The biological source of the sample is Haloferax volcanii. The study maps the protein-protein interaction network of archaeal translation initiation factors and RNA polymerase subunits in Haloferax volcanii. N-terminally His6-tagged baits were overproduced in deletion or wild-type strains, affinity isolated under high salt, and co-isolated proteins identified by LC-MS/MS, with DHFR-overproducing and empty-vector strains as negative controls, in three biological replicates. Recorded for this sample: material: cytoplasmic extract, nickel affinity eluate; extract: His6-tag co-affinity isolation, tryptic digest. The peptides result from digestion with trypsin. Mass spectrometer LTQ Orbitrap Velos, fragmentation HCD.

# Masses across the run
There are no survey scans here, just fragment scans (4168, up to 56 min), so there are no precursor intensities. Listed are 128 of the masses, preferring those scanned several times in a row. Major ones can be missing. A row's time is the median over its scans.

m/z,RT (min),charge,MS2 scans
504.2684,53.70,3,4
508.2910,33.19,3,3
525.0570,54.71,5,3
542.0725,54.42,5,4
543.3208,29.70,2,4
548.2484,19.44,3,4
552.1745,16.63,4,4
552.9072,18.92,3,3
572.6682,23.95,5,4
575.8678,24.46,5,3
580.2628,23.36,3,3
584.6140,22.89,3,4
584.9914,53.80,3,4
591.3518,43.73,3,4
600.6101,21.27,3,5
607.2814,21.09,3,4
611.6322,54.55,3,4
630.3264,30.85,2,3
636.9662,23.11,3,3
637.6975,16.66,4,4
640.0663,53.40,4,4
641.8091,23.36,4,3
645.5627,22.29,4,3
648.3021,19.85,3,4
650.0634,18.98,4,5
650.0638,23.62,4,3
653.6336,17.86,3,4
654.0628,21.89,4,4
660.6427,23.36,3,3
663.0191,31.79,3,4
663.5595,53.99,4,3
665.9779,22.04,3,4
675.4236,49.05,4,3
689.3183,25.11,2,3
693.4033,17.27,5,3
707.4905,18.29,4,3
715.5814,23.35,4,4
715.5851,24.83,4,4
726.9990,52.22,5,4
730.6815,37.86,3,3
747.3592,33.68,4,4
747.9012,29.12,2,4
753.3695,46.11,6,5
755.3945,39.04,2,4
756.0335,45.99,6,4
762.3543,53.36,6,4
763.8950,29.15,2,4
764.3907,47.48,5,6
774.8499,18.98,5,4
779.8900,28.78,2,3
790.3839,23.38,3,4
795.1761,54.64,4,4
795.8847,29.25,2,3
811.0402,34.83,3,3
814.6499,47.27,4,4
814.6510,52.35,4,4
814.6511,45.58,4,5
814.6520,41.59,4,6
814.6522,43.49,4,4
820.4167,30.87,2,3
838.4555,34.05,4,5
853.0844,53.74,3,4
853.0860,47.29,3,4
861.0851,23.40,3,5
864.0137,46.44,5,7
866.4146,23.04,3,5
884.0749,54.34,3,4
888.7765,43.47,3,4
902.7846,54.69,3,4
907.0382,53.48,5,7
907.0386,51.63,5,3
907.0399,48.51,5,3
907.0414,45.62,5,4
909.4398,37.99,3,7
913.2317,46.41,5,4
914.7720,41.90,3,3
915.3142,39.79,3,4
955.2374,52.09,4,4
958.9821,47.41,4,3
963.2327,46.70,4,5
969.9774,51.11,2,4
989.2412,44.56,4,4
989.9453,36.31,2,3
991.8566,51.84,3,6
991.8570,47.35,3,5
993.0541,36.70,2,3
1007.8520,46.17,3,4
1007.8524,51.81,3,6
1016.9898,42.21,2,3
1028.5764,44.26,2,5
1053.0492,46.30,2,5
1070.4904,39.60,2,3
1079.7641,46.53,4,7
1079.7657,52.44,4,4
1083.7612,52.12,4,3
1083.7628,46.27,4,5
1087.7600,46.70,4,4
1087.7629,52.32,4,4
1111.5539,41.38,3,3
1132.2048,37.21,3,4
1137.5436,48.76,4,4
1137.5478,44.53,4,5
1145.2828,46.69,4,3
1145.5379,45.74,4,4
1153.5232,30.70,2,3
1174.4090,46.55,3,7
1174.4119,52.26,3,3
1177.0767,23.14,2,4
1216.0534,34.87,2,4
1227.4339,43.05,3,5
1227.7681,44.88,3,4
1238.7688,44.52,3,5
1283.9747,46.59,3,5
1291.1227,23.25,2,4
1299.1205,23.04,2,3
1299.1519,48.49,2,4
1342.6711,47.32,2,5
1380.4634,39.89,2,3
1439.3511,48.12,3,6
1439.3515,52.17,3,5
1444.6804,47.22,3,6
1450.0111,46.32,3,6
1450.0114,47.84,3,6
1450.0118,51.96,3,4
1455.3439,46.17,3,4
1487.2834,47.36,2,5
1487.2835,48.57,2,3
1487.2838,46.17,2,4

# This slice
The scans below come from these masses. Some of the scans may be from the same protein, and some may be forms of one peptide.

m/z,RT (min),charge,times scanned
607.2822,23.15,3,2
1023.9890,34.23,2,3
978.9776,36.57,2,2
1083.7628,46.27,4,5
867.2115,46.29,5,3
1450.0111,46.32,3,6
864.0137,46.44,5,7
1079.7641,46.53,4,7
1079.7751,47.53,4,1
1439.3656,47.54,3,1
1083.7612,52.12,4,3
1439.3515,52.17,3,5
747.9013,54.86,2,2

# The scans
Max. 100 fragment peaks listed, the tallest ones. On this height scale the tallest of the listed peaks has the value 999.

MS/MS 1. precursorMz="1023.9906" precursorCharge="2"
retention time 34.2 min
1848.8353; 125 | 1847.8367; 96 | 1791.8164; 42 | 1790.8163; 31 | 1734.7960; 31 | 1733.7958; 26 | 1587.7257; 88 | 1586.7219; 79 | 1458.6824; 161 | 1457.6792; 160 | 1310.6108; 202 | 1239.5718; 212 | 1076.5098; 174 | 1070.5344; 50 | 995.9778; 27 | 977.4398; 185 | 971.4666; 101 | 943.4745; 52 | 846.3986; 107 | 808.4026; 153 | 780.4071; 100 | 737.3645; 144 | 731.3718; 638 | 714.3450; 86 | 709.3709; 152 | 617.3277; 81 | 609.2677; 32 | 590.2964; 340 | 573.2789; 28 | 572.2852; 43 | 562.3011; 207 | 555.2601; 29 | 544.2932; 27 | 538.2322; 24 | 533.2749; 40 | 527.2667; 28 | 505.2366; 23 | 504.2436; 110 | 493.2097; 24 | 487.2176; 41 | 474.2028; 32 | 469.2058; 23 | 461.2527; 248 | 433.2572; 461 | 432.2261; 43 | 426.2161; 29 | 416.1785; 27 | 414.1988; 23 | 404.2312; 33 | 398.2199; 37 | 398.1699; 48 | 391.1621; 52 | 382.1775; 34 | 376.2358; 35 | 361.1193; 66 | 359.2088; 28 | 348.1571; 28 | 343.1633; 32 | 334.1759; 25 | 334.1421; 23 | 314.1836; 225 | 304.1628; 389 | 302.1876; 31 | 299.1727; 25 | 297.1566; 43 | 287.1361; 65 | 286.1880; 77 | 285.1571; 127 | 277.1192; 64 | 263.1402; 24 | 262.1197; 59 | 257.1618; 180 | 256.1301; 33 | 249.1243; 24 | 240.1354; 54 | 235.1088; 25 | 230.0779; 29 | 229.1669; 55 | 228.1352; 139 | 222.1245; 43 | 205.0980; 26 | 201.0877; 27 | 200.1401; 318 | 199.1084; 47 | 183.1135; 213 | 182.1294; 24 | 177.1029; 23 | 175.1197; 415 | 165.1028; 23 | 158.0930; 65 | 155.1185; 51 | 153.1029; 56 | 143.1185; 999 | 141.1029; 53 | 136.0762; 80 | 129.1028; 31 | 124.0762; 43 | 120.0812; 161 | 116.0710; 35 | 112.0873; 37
Explained peaks: nothing assigned
Top candidate: unassigned

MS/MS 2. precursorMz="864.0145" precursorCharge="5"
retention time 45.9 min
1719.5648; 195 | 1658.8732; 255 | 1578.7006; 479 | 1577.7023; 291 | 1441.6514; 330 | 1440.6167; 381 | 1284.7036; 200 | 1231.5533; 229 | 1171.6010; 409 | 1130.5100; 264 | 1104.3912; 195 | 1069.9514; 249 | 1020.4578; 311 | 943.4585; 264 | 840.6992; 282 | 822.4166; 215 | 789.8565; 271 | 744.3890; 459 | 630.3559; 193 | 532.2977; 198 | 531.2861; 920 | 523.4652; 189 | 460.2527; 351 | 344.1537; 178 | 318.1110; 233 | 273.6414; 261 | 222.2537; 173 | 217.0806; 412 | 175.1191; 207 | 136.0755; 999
Explained peaks: y1 = 175.1191, y4 = 460.2527, y5 = 531.2861, y6 = 630.3559, y7 = 744.3890, y13 = 1440.6167, y14 = 1577.7023, b9 = 943.4585, b11 = 1171.6010, y3-NH3 = 344.1537, internal-ES = 217.0806, internal-MAD = 318.1110, Y immonium = 136.0755, y14 iso1 = 1578.7006
Top candidate: LESEQVTGVLDLILSEMADAYAAGYVHADMSEYNVAVGER, 60%

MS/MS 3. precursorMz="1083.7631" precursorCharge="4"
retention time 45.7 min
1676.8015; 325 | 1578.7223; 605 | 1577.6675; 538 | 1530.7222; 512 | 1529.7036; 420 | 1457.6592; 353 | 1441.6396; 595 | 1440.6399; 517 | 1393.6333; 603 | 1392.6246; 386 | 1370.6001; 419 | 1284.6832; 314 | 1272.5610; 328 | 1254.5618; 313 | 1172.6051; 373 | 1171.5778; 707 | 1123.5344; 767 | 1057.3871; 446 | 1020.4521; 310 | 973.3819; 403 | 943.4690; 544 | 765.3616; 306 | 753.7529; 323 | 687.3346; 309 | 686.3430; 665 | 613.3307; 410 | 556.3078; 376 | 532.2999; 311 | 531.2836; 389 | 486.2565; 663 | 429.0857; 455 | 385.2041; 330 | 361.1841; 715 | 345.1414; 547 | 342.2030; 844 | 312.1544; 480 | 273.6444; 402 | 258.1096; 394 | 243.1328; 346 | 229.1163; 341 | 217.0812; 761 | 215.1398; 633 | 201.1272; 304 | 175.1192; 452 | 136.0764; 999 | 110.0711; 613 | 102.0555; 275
Explained peaks: y1 = 175.1192, y3 = 361.1841, y5 = 531.2836, y10 = 1123.5344, y11 = 1254.5618, y13 = 1440.6399, y15 = 1676.8015, b2 = 243.1328, b6 = 686.3430, b9 = 943.4690, b11 = 1171.5778, b12 = 1284.6832, y6-NH3 = 613.3307, b3-H2O = 312.1544, b29-H2O^2 = 1530.7222, a2 = 215.1398, internal-ES = 217.0812, internal-LD = 229.1163, internal-EQ = 258.1096, internal-LDL = 342.2030, internal-SEQ = 345.1414, internal-GVLD = 385.2041, E immonium = 102.0555, H immonium = 110.0711, Y immonium = 136.0764, y13 iso1 = 1441.6396
Top candidate: LESEQVTGVLDLILSEM(+15.99)ADAYAAGYVHADMSEYNVAVGER, 90%

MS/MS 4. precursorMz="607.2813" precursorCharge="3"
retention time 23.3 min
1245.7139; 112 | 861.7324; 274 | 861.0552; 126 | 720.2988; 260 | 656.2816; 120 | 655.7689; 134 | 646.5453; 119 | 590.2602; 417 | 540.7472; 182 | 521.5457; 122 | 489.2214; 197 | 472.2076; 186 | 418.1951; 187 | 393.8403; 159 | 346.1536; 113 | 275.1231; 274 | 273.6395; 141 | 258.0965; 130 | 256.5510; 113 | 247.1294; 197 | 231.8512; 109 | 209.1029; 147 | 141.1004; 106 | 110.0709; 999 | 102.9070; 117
Explained peaks: b2 = 209.1029, b10^2 = 489.2214, H immonium = 110.0709
Top candidate: AHHADVGGMTPGSMPAGAR, 25%

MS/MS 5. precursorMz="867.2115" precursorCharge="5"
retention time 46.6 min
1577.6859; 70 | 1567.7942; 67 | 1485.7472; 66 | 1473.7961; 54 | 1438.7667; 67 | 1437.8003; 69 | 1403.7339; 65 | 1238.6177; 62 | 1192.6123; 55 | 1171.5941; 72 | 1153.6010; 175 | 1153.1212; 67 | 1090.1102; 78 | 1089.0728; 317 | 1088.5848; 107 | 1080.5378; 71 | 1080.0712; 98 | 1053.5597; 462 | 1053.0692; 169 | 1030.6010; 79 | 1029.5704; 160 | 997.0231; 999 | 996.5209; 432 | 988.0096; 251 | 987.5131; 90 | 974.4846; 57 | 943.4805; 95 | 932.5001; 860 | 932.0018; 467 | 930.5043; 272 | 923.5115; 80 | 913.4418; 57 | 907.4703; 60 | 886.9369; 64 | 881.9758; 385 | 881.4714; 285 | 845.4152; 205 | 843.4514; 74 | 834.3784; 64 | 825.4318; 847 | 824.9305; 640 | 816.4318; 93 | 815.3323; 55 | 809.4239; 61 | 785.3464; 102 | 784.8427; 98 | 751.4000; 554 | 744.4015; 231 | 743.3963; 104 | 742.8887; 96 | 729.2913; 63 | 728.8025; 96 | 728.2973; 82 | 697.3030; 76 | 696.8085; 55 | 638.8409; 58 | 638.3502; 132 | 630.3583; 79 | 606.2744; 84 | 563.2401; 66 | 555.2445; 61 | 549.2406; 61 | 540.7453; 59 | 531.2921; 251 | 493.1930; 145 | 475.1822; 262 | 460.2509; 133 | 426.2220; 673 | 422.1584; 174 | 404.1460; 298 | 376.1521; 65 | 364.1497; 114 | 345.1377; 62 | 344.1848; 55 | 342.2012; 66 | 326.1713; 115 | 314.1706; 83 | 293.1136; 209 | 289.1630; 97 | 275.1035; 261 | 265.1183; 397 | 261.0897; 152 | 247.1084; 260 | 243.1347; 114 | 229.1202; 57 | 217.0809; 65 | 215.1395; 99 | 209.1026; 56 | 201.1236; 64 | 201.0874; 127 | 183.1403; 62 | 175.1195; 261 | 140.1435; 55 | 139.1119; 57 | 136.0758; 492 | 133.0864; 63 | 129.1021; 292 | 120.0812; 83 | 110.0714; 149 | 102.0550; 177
Explained peaks: y1 = 175.1195, y4 = 460.2509, y5 = 531.2921, y6 = 630.3583, y7 = 744.4015, y8 = 907.4703, b2 = 243.1347, b9 = 943.4805, b11 = 1171.5941, a2 = 215.1395, E immonium = 102.0550, H immonium = 110.0714, Y immonium = 136.0758
Top candidate: LESEQVTGVLDLILSEMADAYAAGYVHADM(+15.99)SEYNVAVGER, 35%; alternatively LESEQVTGVLDLILSEM(+15.99)ADAYAAGYVHADMSEYNVAVGER, 25%

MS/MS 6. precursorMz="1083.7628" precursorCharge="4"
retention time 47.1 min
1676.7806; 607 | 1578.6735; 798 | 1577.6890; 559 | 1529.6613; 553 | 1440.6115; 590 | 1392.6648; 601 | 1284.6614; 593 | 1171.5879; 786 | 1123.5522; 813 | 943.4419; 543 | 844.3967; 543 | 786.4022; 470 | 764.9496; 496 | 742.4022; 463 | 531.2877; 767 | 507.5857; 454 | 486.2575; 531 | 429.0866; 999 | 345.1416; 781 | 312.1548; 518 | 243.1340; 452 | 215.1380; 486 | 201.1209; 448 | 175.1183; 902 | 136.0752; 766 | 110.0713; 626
Explained peaks: y1 = 175.1183, y5 = 531.2877, y10 = 1123.5522, y14 = 1577.6890, y15 = 1676.7806, b2 = 243.1340, b8 = 844.3967, b11 = 1171.5879, b12 = 1284.6614, b3-H2O = 312.1548, a2 = 215.1380, internal-VT = 201.1209, internal-SEQ = 345.1416, H immonium = 110.0713, Y immonium = 136.0752
Top candidate: LESEQVTGVLDLILSEM(+15.99)ADAYAAGYVHADMSEYNVAVGER, 50%; alternatively LESEQVTGVLDLILSEMADAYAAGYVHADM(+15.99)SEYNVAVGER, 10%

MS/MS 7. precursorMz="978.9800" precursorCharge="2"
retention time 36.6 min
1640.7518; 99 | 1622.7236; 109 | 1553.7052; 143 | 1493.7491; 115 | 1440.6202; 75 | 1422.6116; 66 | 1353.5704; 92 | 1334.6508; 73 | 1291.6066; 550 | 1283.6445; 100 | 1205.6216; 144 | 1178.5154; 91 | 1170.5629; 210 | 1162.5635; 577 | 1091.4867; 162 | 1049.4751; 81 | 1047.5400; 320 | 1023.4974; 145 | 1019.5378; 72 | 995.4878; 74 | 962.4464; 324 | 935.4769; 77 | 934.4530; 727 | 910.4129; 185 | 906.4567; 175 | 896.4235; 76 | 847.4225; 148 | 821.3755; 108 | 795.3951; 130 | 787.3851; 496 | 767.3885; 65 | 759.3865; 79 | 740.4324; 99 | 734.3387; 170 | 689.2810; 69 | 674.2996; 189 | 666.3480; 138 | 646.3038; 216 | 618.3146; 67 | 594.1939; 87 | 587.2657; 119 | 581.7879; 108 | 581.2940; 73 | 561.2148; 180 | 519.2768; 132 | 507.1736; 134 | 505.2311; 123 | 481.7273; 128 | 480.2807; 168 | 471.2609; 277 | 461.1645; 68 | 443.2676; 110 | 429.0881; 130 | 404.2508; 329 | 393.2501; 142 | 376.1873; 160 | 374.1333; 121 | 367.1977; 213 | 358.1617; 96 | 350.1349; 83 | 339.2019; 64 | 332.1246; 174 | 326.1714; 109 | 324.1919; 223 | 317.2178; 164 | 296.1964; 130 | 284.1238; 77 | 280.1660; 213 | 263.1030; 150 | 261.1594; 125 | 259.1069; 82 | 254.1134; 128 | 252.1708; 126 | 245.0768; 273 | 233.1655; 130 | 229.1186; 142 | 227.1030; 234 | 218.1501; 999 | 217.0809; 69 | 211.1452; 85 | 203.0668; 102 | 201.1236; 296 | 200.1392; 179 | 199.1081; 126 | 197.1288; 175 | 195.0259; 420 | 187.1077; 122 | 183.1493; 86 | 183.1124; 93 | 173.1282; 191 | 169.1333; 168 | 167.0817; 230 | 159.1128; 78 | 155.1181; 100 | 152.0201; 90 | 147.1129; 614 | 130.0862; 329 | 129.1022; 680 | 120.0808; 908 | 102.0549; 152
Explained peaks: y1 = 147.1129, y5 = 581.2940, y7 = 896.4235, y8 = 995.4878, y10 = 1205.6216, y11 = 1334.6508, y1-H2O = 129.1022, y1-NH3 = 130.0862, y16-H2O^2 = 934.4530, b7-H2O = 734.3387, E immonium = 102.0549, F immonium = 120.0808
Top candidate: AEPEPVEPLVEWSAFEK, 90%

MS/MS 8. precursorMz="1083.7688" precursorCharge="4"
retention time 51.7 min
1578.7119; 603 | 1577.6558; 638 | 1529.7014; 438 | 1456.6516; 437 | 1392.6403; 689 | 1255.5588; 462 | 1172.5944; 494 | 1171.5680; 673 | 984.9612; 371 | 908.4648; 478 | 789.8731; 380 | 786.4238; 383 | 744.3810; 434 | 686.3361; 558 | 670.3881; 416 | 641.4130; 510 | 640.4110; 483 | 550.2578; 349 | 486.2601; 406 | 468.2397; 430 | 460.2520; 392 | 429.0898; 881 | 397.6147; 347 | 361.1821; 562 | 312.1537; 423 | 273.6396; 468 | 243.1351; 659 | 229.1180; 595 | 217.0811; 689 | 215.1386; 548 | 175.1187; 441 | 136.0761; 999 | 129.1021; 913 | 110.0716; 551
The same precursor as scan 3, but 6 min later. A modification may sit on another residue here, which would move the fragments between the two sites. Recurring here: scan 3's b2, b6, b11, y1 and y3.
Explained peaks: y1 = 175.1187, y3 = 361.1821, y4 = 460.2520, y13 = 1456.6516, b2 = 243.1351, b6 = 686.3361, b11 = 1171.5680, y13-CH4SO = 1392.6403, y14-CH4SO = 1529.7014, b3-H2O = 312.1537, a2 = 215.1386, H immonium = 110.0716, Y immonium = 136.0761
Top candidate: LESEQVTGVLDLILSEMADAYAAGYVHADM(+15.99)SEYNVAVGER, 55%; alternatively LESEQVTGVLDLILSEM(+15.99)ADAYAAGYVHADMSEYNVAVGER, 5%

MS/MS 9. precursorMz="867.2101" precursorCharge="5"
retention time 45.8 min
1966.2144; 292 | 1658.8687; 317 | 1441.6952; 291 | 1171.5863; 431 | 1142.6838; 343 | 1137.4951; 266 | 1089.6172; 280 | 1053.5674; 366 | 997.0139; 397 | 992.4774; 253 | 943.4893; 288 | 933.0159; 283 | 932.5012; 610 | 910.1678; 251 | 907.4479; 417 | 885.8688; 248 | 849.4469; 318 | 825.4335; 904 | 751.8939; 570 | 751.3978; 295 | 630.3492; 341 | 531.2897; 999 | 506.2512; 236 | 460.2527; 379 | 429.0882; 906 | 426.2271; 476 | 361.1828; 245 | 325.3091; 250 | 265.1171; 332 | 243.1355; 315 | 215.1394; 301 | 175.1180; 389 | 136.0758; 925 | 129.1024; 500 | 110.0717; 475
Explained peaks: y1 = 175.1180, y3 = 361.1828, y4 = 460.2527, y5 = 531.2897, y6 = 630.3492, y8 = 907.4479, b2 = 243.1355, b9 = 943.4893, b11 = 1171.5863, a2 = 215.1394, H immonium = 110.0717, Y immonium = 136.0758
Top candidate: LESEQVTGVLDLILSEMADAYAAGYVHADM(+15.99)SEYNVAVGER, 40%; alternatively LESEQVTGVLDLILSEM(+15.99)ADAYAAGYVHADMSEYNVAVGER, 20%

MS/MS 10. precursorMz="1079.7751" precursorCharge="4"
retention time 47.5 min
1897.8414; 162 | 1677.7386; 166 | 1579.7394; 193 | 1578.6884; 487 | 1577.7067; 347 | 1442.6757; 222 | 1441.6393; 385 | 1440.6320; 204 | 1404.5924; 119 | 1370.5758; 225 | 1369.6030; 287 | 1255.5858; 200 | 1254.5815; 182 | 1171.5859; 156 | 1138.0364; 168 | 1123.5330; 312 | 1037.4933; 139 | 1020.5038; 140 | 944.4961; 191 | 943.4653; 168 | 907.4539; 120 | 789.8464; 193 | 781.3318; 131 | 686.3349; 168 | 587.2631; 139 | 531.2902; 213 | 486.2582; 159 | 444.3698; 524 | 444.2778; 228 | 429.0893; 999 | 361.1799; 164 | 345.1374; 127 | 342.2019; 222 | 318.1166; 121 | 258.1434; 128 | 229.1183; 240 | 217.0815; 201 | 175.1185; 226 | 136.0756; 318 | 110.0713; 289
Against scan 3, the neutral mass is about 15.95 Da lighter. The peaks in common include scan 3's b9, b11, y1, y3, y5, y10, y11 and y13.
Explained peaks: y1 = 175.1185, y3 = 361.1799, y5 = 531.2902, y8 = 907.4539, y10 = 1123.5330, y11 = 1254.5815, y12 = 1369.6030, y13 = 1440.6320, y14 = 1577.7067, b5 = 587.2631, b6 = 686.3349, b9 = 943.4653, b11 = 1171.5859, internal-VTG = 258.1434, internal-LDL = 342.2019, internal-SEQ = 345.1374, H immonium = 110.0713, Y immonium = 136.0756, y11 iso1 = 1255.5858
Top candidate: LESEQVTGVLDLILSEMADAYAAGYVHADMSEYNVAVGER, 90%

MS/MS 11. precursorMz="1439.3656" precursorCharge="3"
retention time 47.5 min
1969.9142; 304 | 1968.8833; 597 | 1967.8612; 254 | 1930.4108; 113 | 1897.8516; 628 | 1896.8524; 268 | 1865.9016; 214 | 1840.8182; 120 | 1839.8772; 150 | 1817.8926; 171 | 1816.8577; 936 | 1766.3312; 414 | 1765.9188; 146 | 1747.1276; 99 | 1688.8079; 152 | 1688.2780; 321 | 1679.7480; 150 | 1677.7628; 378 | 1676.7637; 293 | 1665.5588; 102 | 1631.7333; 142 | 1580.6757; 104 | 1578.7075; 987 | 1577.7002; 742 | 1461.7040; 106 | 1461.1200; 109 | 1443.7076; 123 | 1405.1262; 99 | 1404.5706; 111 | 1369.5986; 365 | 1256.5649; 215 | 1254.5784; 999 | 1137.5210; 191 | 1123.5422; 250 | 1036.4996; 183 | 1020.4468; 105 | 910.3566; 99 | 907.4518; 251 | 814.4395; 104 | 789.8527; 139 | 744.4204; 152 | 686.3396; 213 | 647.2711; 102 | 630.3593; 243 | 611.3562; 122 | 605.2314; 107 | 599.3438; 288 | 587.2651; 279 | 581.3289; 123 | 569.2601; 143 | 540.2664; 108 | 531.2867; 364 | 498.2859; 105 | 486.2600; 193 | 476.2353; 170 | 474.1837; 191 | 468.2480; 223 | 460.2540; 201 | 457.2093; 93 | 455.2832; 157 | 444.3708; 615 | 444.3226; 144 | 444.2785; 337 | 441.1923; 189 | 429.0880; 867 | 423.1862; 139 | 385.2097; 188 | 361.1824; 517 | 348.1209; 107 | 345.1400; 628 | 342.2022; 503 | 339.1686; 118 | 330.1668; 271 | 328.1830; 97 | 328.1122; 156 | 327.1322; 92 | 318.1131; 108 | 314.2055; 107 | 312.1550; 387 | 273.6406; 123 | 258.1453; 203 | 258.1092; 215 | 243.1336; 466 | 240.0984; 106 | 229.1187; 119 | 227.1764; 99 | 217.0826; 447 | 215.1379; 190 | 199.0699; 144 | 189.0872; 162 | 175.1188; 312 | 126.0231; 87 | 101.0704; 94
Same neutral mass as scan 10, at another charge and at about the same time. Shared peaks include scan 10's y1, y3, y5, y8, y10, y11, y12 and y14.
Explained peaks: y1 = 175.1188, y3 = 361.1824, y4 = 460.2540, y5 = 531.2867, y6 = 630.3593, y8 = 907.4518, y9 = 1036.4996, y10 = 1123.5422, y11 = 1254.5784, y12 = 1369.5986, y14 = 1577.7002, y15 = 1676.7637, y17 = 1896.8524, y18 = 1967.8612, b2 = 243.1336, b3 = 330.1668, b5 = 587.2651, b6 = 686.3396, b3-H2O = 312.1550, b4-H2O = 441.1923, b5-H2O = 569.2601, b37-NH3^2 = 1969.9142, a2 = 215.1379, internal-ADA = 258.1092, internal-VTG = 258.1453, internal-ILS = 314.2055, internal-MAD = 318.1131, internal-SEQ-H2O = 327.1322, internal-LDL = 342.2022, internal-SEQ = 345.1400, internal-SEM = 348.1209, internal-GVLD = 385.2097, internal-LDLI = 455.2832, internal-ESEQ = 474.1837, Q immonium = 101.0704, y14 iso1 = 1578.7075, y15 iso1 = 1677.7628
Top candidate: LESEQVTGVLDLILSEMADAYAAGYVHADMSEYNVAVGER, 90%

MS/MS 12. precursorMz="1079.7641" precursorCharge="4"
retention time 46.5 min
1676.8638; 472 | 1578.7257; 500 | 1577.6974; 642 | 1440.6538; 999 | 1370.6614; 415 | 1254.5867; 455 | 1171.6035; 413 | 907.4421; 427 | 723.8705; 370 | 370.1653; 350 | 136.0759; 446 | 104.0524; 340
The same precursor as scan 10. Shared peaks include scan 10's b11, y11, y13 and y14.
Explained peaks: y11 = 1254.5867, y13 = 1440.6538, y14 = 1577.6974, b11 = 1171.6035, M immonium = 104.0524, Y immonium = 136.0759
Top candidate: LESEQVTGVLDLILSEMADAYAAGYVHADMSEYNVAVGER, 60%

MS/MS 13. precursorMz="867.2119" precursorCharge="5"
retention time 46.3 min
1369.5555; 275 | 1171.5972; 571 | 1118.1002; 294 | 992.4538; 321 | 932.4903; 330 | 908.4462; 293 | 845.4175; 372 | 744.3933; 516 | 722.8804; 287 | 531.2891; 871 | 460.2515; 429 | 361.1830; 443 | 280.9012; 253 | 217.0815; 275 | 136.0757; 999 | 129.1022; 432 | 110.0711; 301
Same neutral mass as scan 3, in a different charge state. A modification may sit on another residue here, which would move the fragments between the two sites. Recurring here: scan 3's b11, y3 and y5.
Explained peaks: y3 = 361.1830, y4 = 460.2515, y5 = 531.2891, y7 = 744.3933, y18^2 = 992.4538, b11 = 1171.5972, internal-ES = 217.0815, H immonium = 110.0711, Y immonium = 136.0757
Top candidate: LESEQVTGVLDLILSEMADAYAAGYVHADM(+15.99)SEYNVAVGER, 55%

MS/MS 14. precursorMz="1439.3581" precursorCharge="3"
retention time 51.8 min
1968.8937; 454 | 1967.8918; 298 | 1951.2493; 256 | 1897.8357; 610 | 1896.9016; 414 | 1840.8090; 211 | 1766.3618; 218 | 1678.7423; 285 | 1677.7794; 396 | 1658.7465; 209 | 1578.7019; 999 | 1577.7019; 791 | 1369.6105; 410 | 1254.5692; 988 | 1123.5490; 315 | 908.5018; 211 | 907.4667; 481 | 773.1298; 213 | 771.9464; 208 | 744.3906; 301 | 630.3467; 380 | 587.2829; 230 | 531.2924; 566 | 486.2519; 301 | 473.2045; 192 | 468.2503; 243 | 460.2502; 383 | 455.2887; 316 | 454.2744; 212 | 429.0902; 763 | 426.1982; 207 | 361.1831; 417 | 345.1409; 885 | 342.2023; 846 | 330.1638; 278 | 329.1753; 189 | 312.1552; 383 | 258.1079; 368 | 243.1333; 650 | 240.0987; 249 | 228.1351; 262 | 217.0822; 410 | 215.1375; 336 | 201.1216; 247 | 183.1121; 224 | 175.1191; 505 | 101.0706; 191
The same neutral mass as scan 10, in a different charge state, but 4 min later. Recurring here: that scan's y1, y3, y5, y8, y10, y11, y12 and y14.
Explained peaks: y1 = 175.1191, y3 = 361.1831, y4 = 460.2502, y5 = 531.2924, y6 = 630.3467, y7 = 744.3906, y8 = 907.4667, y10 = 1123.5490, y11 = 1254.5692, y12 = 1369.6105, y14 = 1577.7019, y18 = 1967.8918, b2 = 243.1333, b3 = 330.1638, y15-H2O = 1658.7465, b3-H2O = 312.1552, a2 = 215.1375, internal-VT-H2O = 183.1121, internal-VT = 201.1216, internal-ES = 217.0822, internal-QV = 228.1351, internal-EQ-H2O = 240.0987, internal-EQ = 258.1079, internal-LDL = 342.2023, internal-SEQ = 345.1409, internal-LDLI = 455.2887, Q immonium = 101.0706, y14 iso1 = 1578.7019, y18 iso1 = 1968.8937
Top candidate: LESEQVTGVLDLILSEMADAYAAGYVHADMSEYNVAVGER, 90%

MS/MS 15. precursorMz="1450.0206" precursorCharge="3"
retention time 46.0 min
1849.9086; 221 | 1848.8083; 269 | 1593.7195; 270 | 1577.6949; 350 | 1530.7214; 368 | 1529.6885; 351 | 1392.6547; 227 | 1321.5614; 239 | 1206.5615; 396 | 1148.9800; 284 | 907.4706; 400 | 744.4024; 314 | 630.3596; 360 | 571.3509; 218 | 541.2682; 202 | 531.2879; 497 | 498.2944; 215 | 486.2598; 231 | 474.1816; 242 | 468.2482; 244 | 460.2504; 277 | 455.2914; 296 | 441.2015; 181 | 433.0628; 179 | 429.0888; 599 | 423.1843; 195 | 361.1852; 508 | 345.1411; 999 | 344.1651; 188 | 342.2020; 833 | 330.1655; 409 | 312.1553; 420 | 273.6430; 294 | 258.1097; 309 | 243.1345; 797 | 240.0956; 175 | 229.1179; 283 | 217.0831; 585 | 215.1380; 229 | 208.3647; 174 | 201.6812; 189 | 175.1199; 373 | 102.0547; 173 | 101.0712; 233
Relative to scan 3, the neutral mass is about 16.02 Da heavier. The peaks in common include scan 3's b2, y1, y3 and y5.
Explained peaks: y1 = 175.1199, y3 = 361.1852, y4 = 460.2504, y5 = 531.2879, y6 = 630.3596, y7 = 744.4024, y8 = 907.4706, y14 = 1593.7195, b2 = 243.1345, b3 = 330.1655, b3-H2O = 312.1553, b4-H2O = 441.2015, b29-H2O^2 = 1530.7214, a2 = 215.1380, internal-ADA = 258.1097, internal-LDL = 342.2020, internal-SEQ = 345.1411, internal-LDLI = 455.2914, internal-ESEQ = 474.1816, Q immonium = 101.0712, E immonium = 102.0547
Top candidate: LESEQVTGVLDLILSEM(+15.99)ADAYAAGYVHADM(+15.99)SEYNVAVGER, 90%

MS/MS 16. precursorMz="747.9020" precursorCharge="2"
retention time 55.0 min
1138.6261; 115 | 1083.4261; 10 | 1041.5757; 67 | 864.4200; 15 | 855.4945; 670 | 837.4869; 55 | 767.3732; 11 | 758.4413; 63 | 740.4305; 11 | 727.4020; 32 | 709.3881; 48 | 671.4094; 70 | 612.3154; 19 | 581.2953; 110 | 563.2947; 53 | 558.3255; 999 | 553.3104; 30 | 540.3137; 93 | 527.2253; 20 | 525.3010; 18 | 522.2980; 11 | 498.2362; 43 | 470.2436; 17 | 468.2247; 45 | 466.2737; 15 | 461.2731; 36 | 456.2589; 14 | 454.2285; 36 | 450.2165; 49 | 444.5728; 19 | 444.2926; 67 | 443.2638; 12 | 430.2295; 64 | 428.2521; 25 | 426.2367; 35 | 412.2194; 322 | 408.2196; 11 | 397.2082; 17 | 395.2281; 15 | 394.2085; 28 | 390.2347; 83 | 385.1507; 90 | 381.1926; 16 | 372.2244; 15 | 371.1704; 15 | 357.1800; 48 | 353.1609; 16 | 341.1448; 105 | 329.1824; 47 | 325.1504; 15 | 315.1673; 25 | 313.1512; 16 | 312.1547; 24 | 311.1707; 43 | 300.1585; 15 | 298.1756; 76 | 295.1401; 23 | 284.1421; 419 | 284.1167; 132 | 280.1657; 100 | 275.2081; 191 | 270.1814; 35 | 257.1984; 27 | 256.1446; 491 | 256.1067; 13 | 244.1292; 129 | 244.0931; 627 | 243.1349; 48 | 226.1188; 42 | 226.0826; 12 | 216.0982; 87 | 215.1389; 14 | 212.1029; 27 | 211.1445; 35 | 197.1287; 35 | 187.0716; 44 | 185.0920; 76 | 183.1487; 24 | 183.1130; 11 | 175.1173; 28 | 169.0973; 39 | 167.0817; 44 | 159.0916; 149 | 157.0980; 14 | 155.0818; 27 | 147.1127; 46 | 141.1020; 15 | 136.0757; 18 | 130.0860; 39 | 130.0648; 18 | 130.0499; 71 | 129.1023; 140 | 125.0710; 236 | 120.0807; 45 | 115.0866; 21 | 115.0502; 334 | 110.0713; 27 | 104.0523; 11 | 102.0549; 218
Explained peaks: y1 = 147.1127, y2 = 275.2081, y3 = 390.2347, y4 = 461.2731, y5 = 558.3255, y6 = 671.4094, y7 = 758.4413, y8 = 855.4945, y8^2 = 428.2521, y9 = 1041.5757, y10 = 1138.6261, b2 = 187.0716, b3 = 244.0931, b4 = 357.1800, b5 = 454.2285, y1-H2O = 129.1023, y1-NH3 = 130.0860, y2-H2O = 257.1984, y3-H2O = 372.2244, y4-H2O = 443.2638, y5-H2O = 540.3137, y7-H2O = 740.4305, y8-H2O = 837.4869, b3-H2O = 226.0826, a1 = 102.0549, a3 = 216.0982, a4 = 329.1824, a5 = 426.2367, internal-GG = 115.0502, internal-PA-CO = 141.1020, internal-PS-CO = 157.0980, internal-PS-H2O = 167.0817, internal-PA = 169.0973, internal-LP-CO = 183.1487, internal-PS = 185.0920, internal-LP = 211.1445, internal-DK = 244.1292, internal-PW-CO = 256.1446, internal-PSI-H2O = 280.1657, internal-PW = 284.1421, internal-PSI = 298.1756, internal-ADK = 315.1673, internal-WPS-H2O = 353.1609, internal-WPS = 371.1704, internal-PWP = 381.1926, internal-PSIP = 395.2281, internal-IPAD = 397.2082, internal-PADK = 412.2194, internal-PWPS = 468.2247, internal-PSIPAD = 581.2953, W immonium = 159.0916
Top candidate: EGGLPWPSIPADKK, 75%

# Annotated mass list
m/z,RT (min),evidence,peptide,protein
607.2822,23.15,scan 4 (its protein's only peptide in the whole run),AHHADVGGMTPGSMPAGAR (only a guess),"Hydantoinase B/oxoprolinase family protein (A0A8T5CS23), if the peptide is right (rests on one peptide)"
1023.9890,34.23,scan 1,not assigned,-
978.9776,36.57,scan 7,AEPEPVEPLVEWSAFEK,S1 RNA-binding domain-containing protein (A0A8T5CZ79)
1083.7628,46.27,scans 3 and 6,LESEQVTGVLDLILSEM(+15.99)ADAYAAGYVHADMSEYNVAVGER,non-specific serine/threonine protein kinase (A0A6C0UPF5)
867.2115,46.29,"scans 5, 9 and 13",LESEQVTGVLDLILSEMADAYAAGYVHADM(+15.99)SEYNVAVGER (uncertain),"non-specific serine/threonine protein kinase (A0A6C0UPF5), if the peptide is right"
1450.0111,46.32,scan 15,LESEQVTGVLDLILSEM(+15.99)ADAYAAGYVHADM(+15.99)SEYNVAVGER,non-specific serine/threonine protein kinase (A0A6C0UPF5)
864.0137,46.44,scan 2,LESEQVTGVLDLILSEMADAYAAGYVHADMSEYNVAVGER (uncertain),"non-specific serine/threonine protein kinase (A0A6C0UPF5), if the peptide is right"
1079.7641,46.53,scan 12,LESEQVTGVLDLILSEMADAYAAGYVHADMSEYNVAVGER (uncertain),"non-specific serine/threonine protein kinase (A0A6C0UPF5), if the peptide is right"
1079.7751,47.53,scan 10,LESEQVTGVLDLILSEMADAYAAGYVHADMSEYNVAVGER,non-specific serine/threonine protein kinase (A0A6C0UPF5)
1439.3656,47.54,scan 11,LESEQVTGVLDLILSEMADAYAAGYVHADMSEYNVAVGER,non-specific serine/threonine protein kinase (A0A6C0UPF5)
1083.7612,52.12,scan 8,LESEQVTGVLDLILSEMADAYAAGYVHADM(+15.99)SEYNVAVGER (uncertain),"non-specific serine/threonine protein kinase (A0A6C0UPF5), if the peptide is right"
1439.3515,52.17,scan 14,LESEQVTGVLDLILSEMADAYAAGYVHADMSEYNVAVGER,non-specific serine/threonine protein kinase (A0A6C0UPF5)
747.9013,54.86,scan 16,EGGLPWPSIPADKK (uncertain),-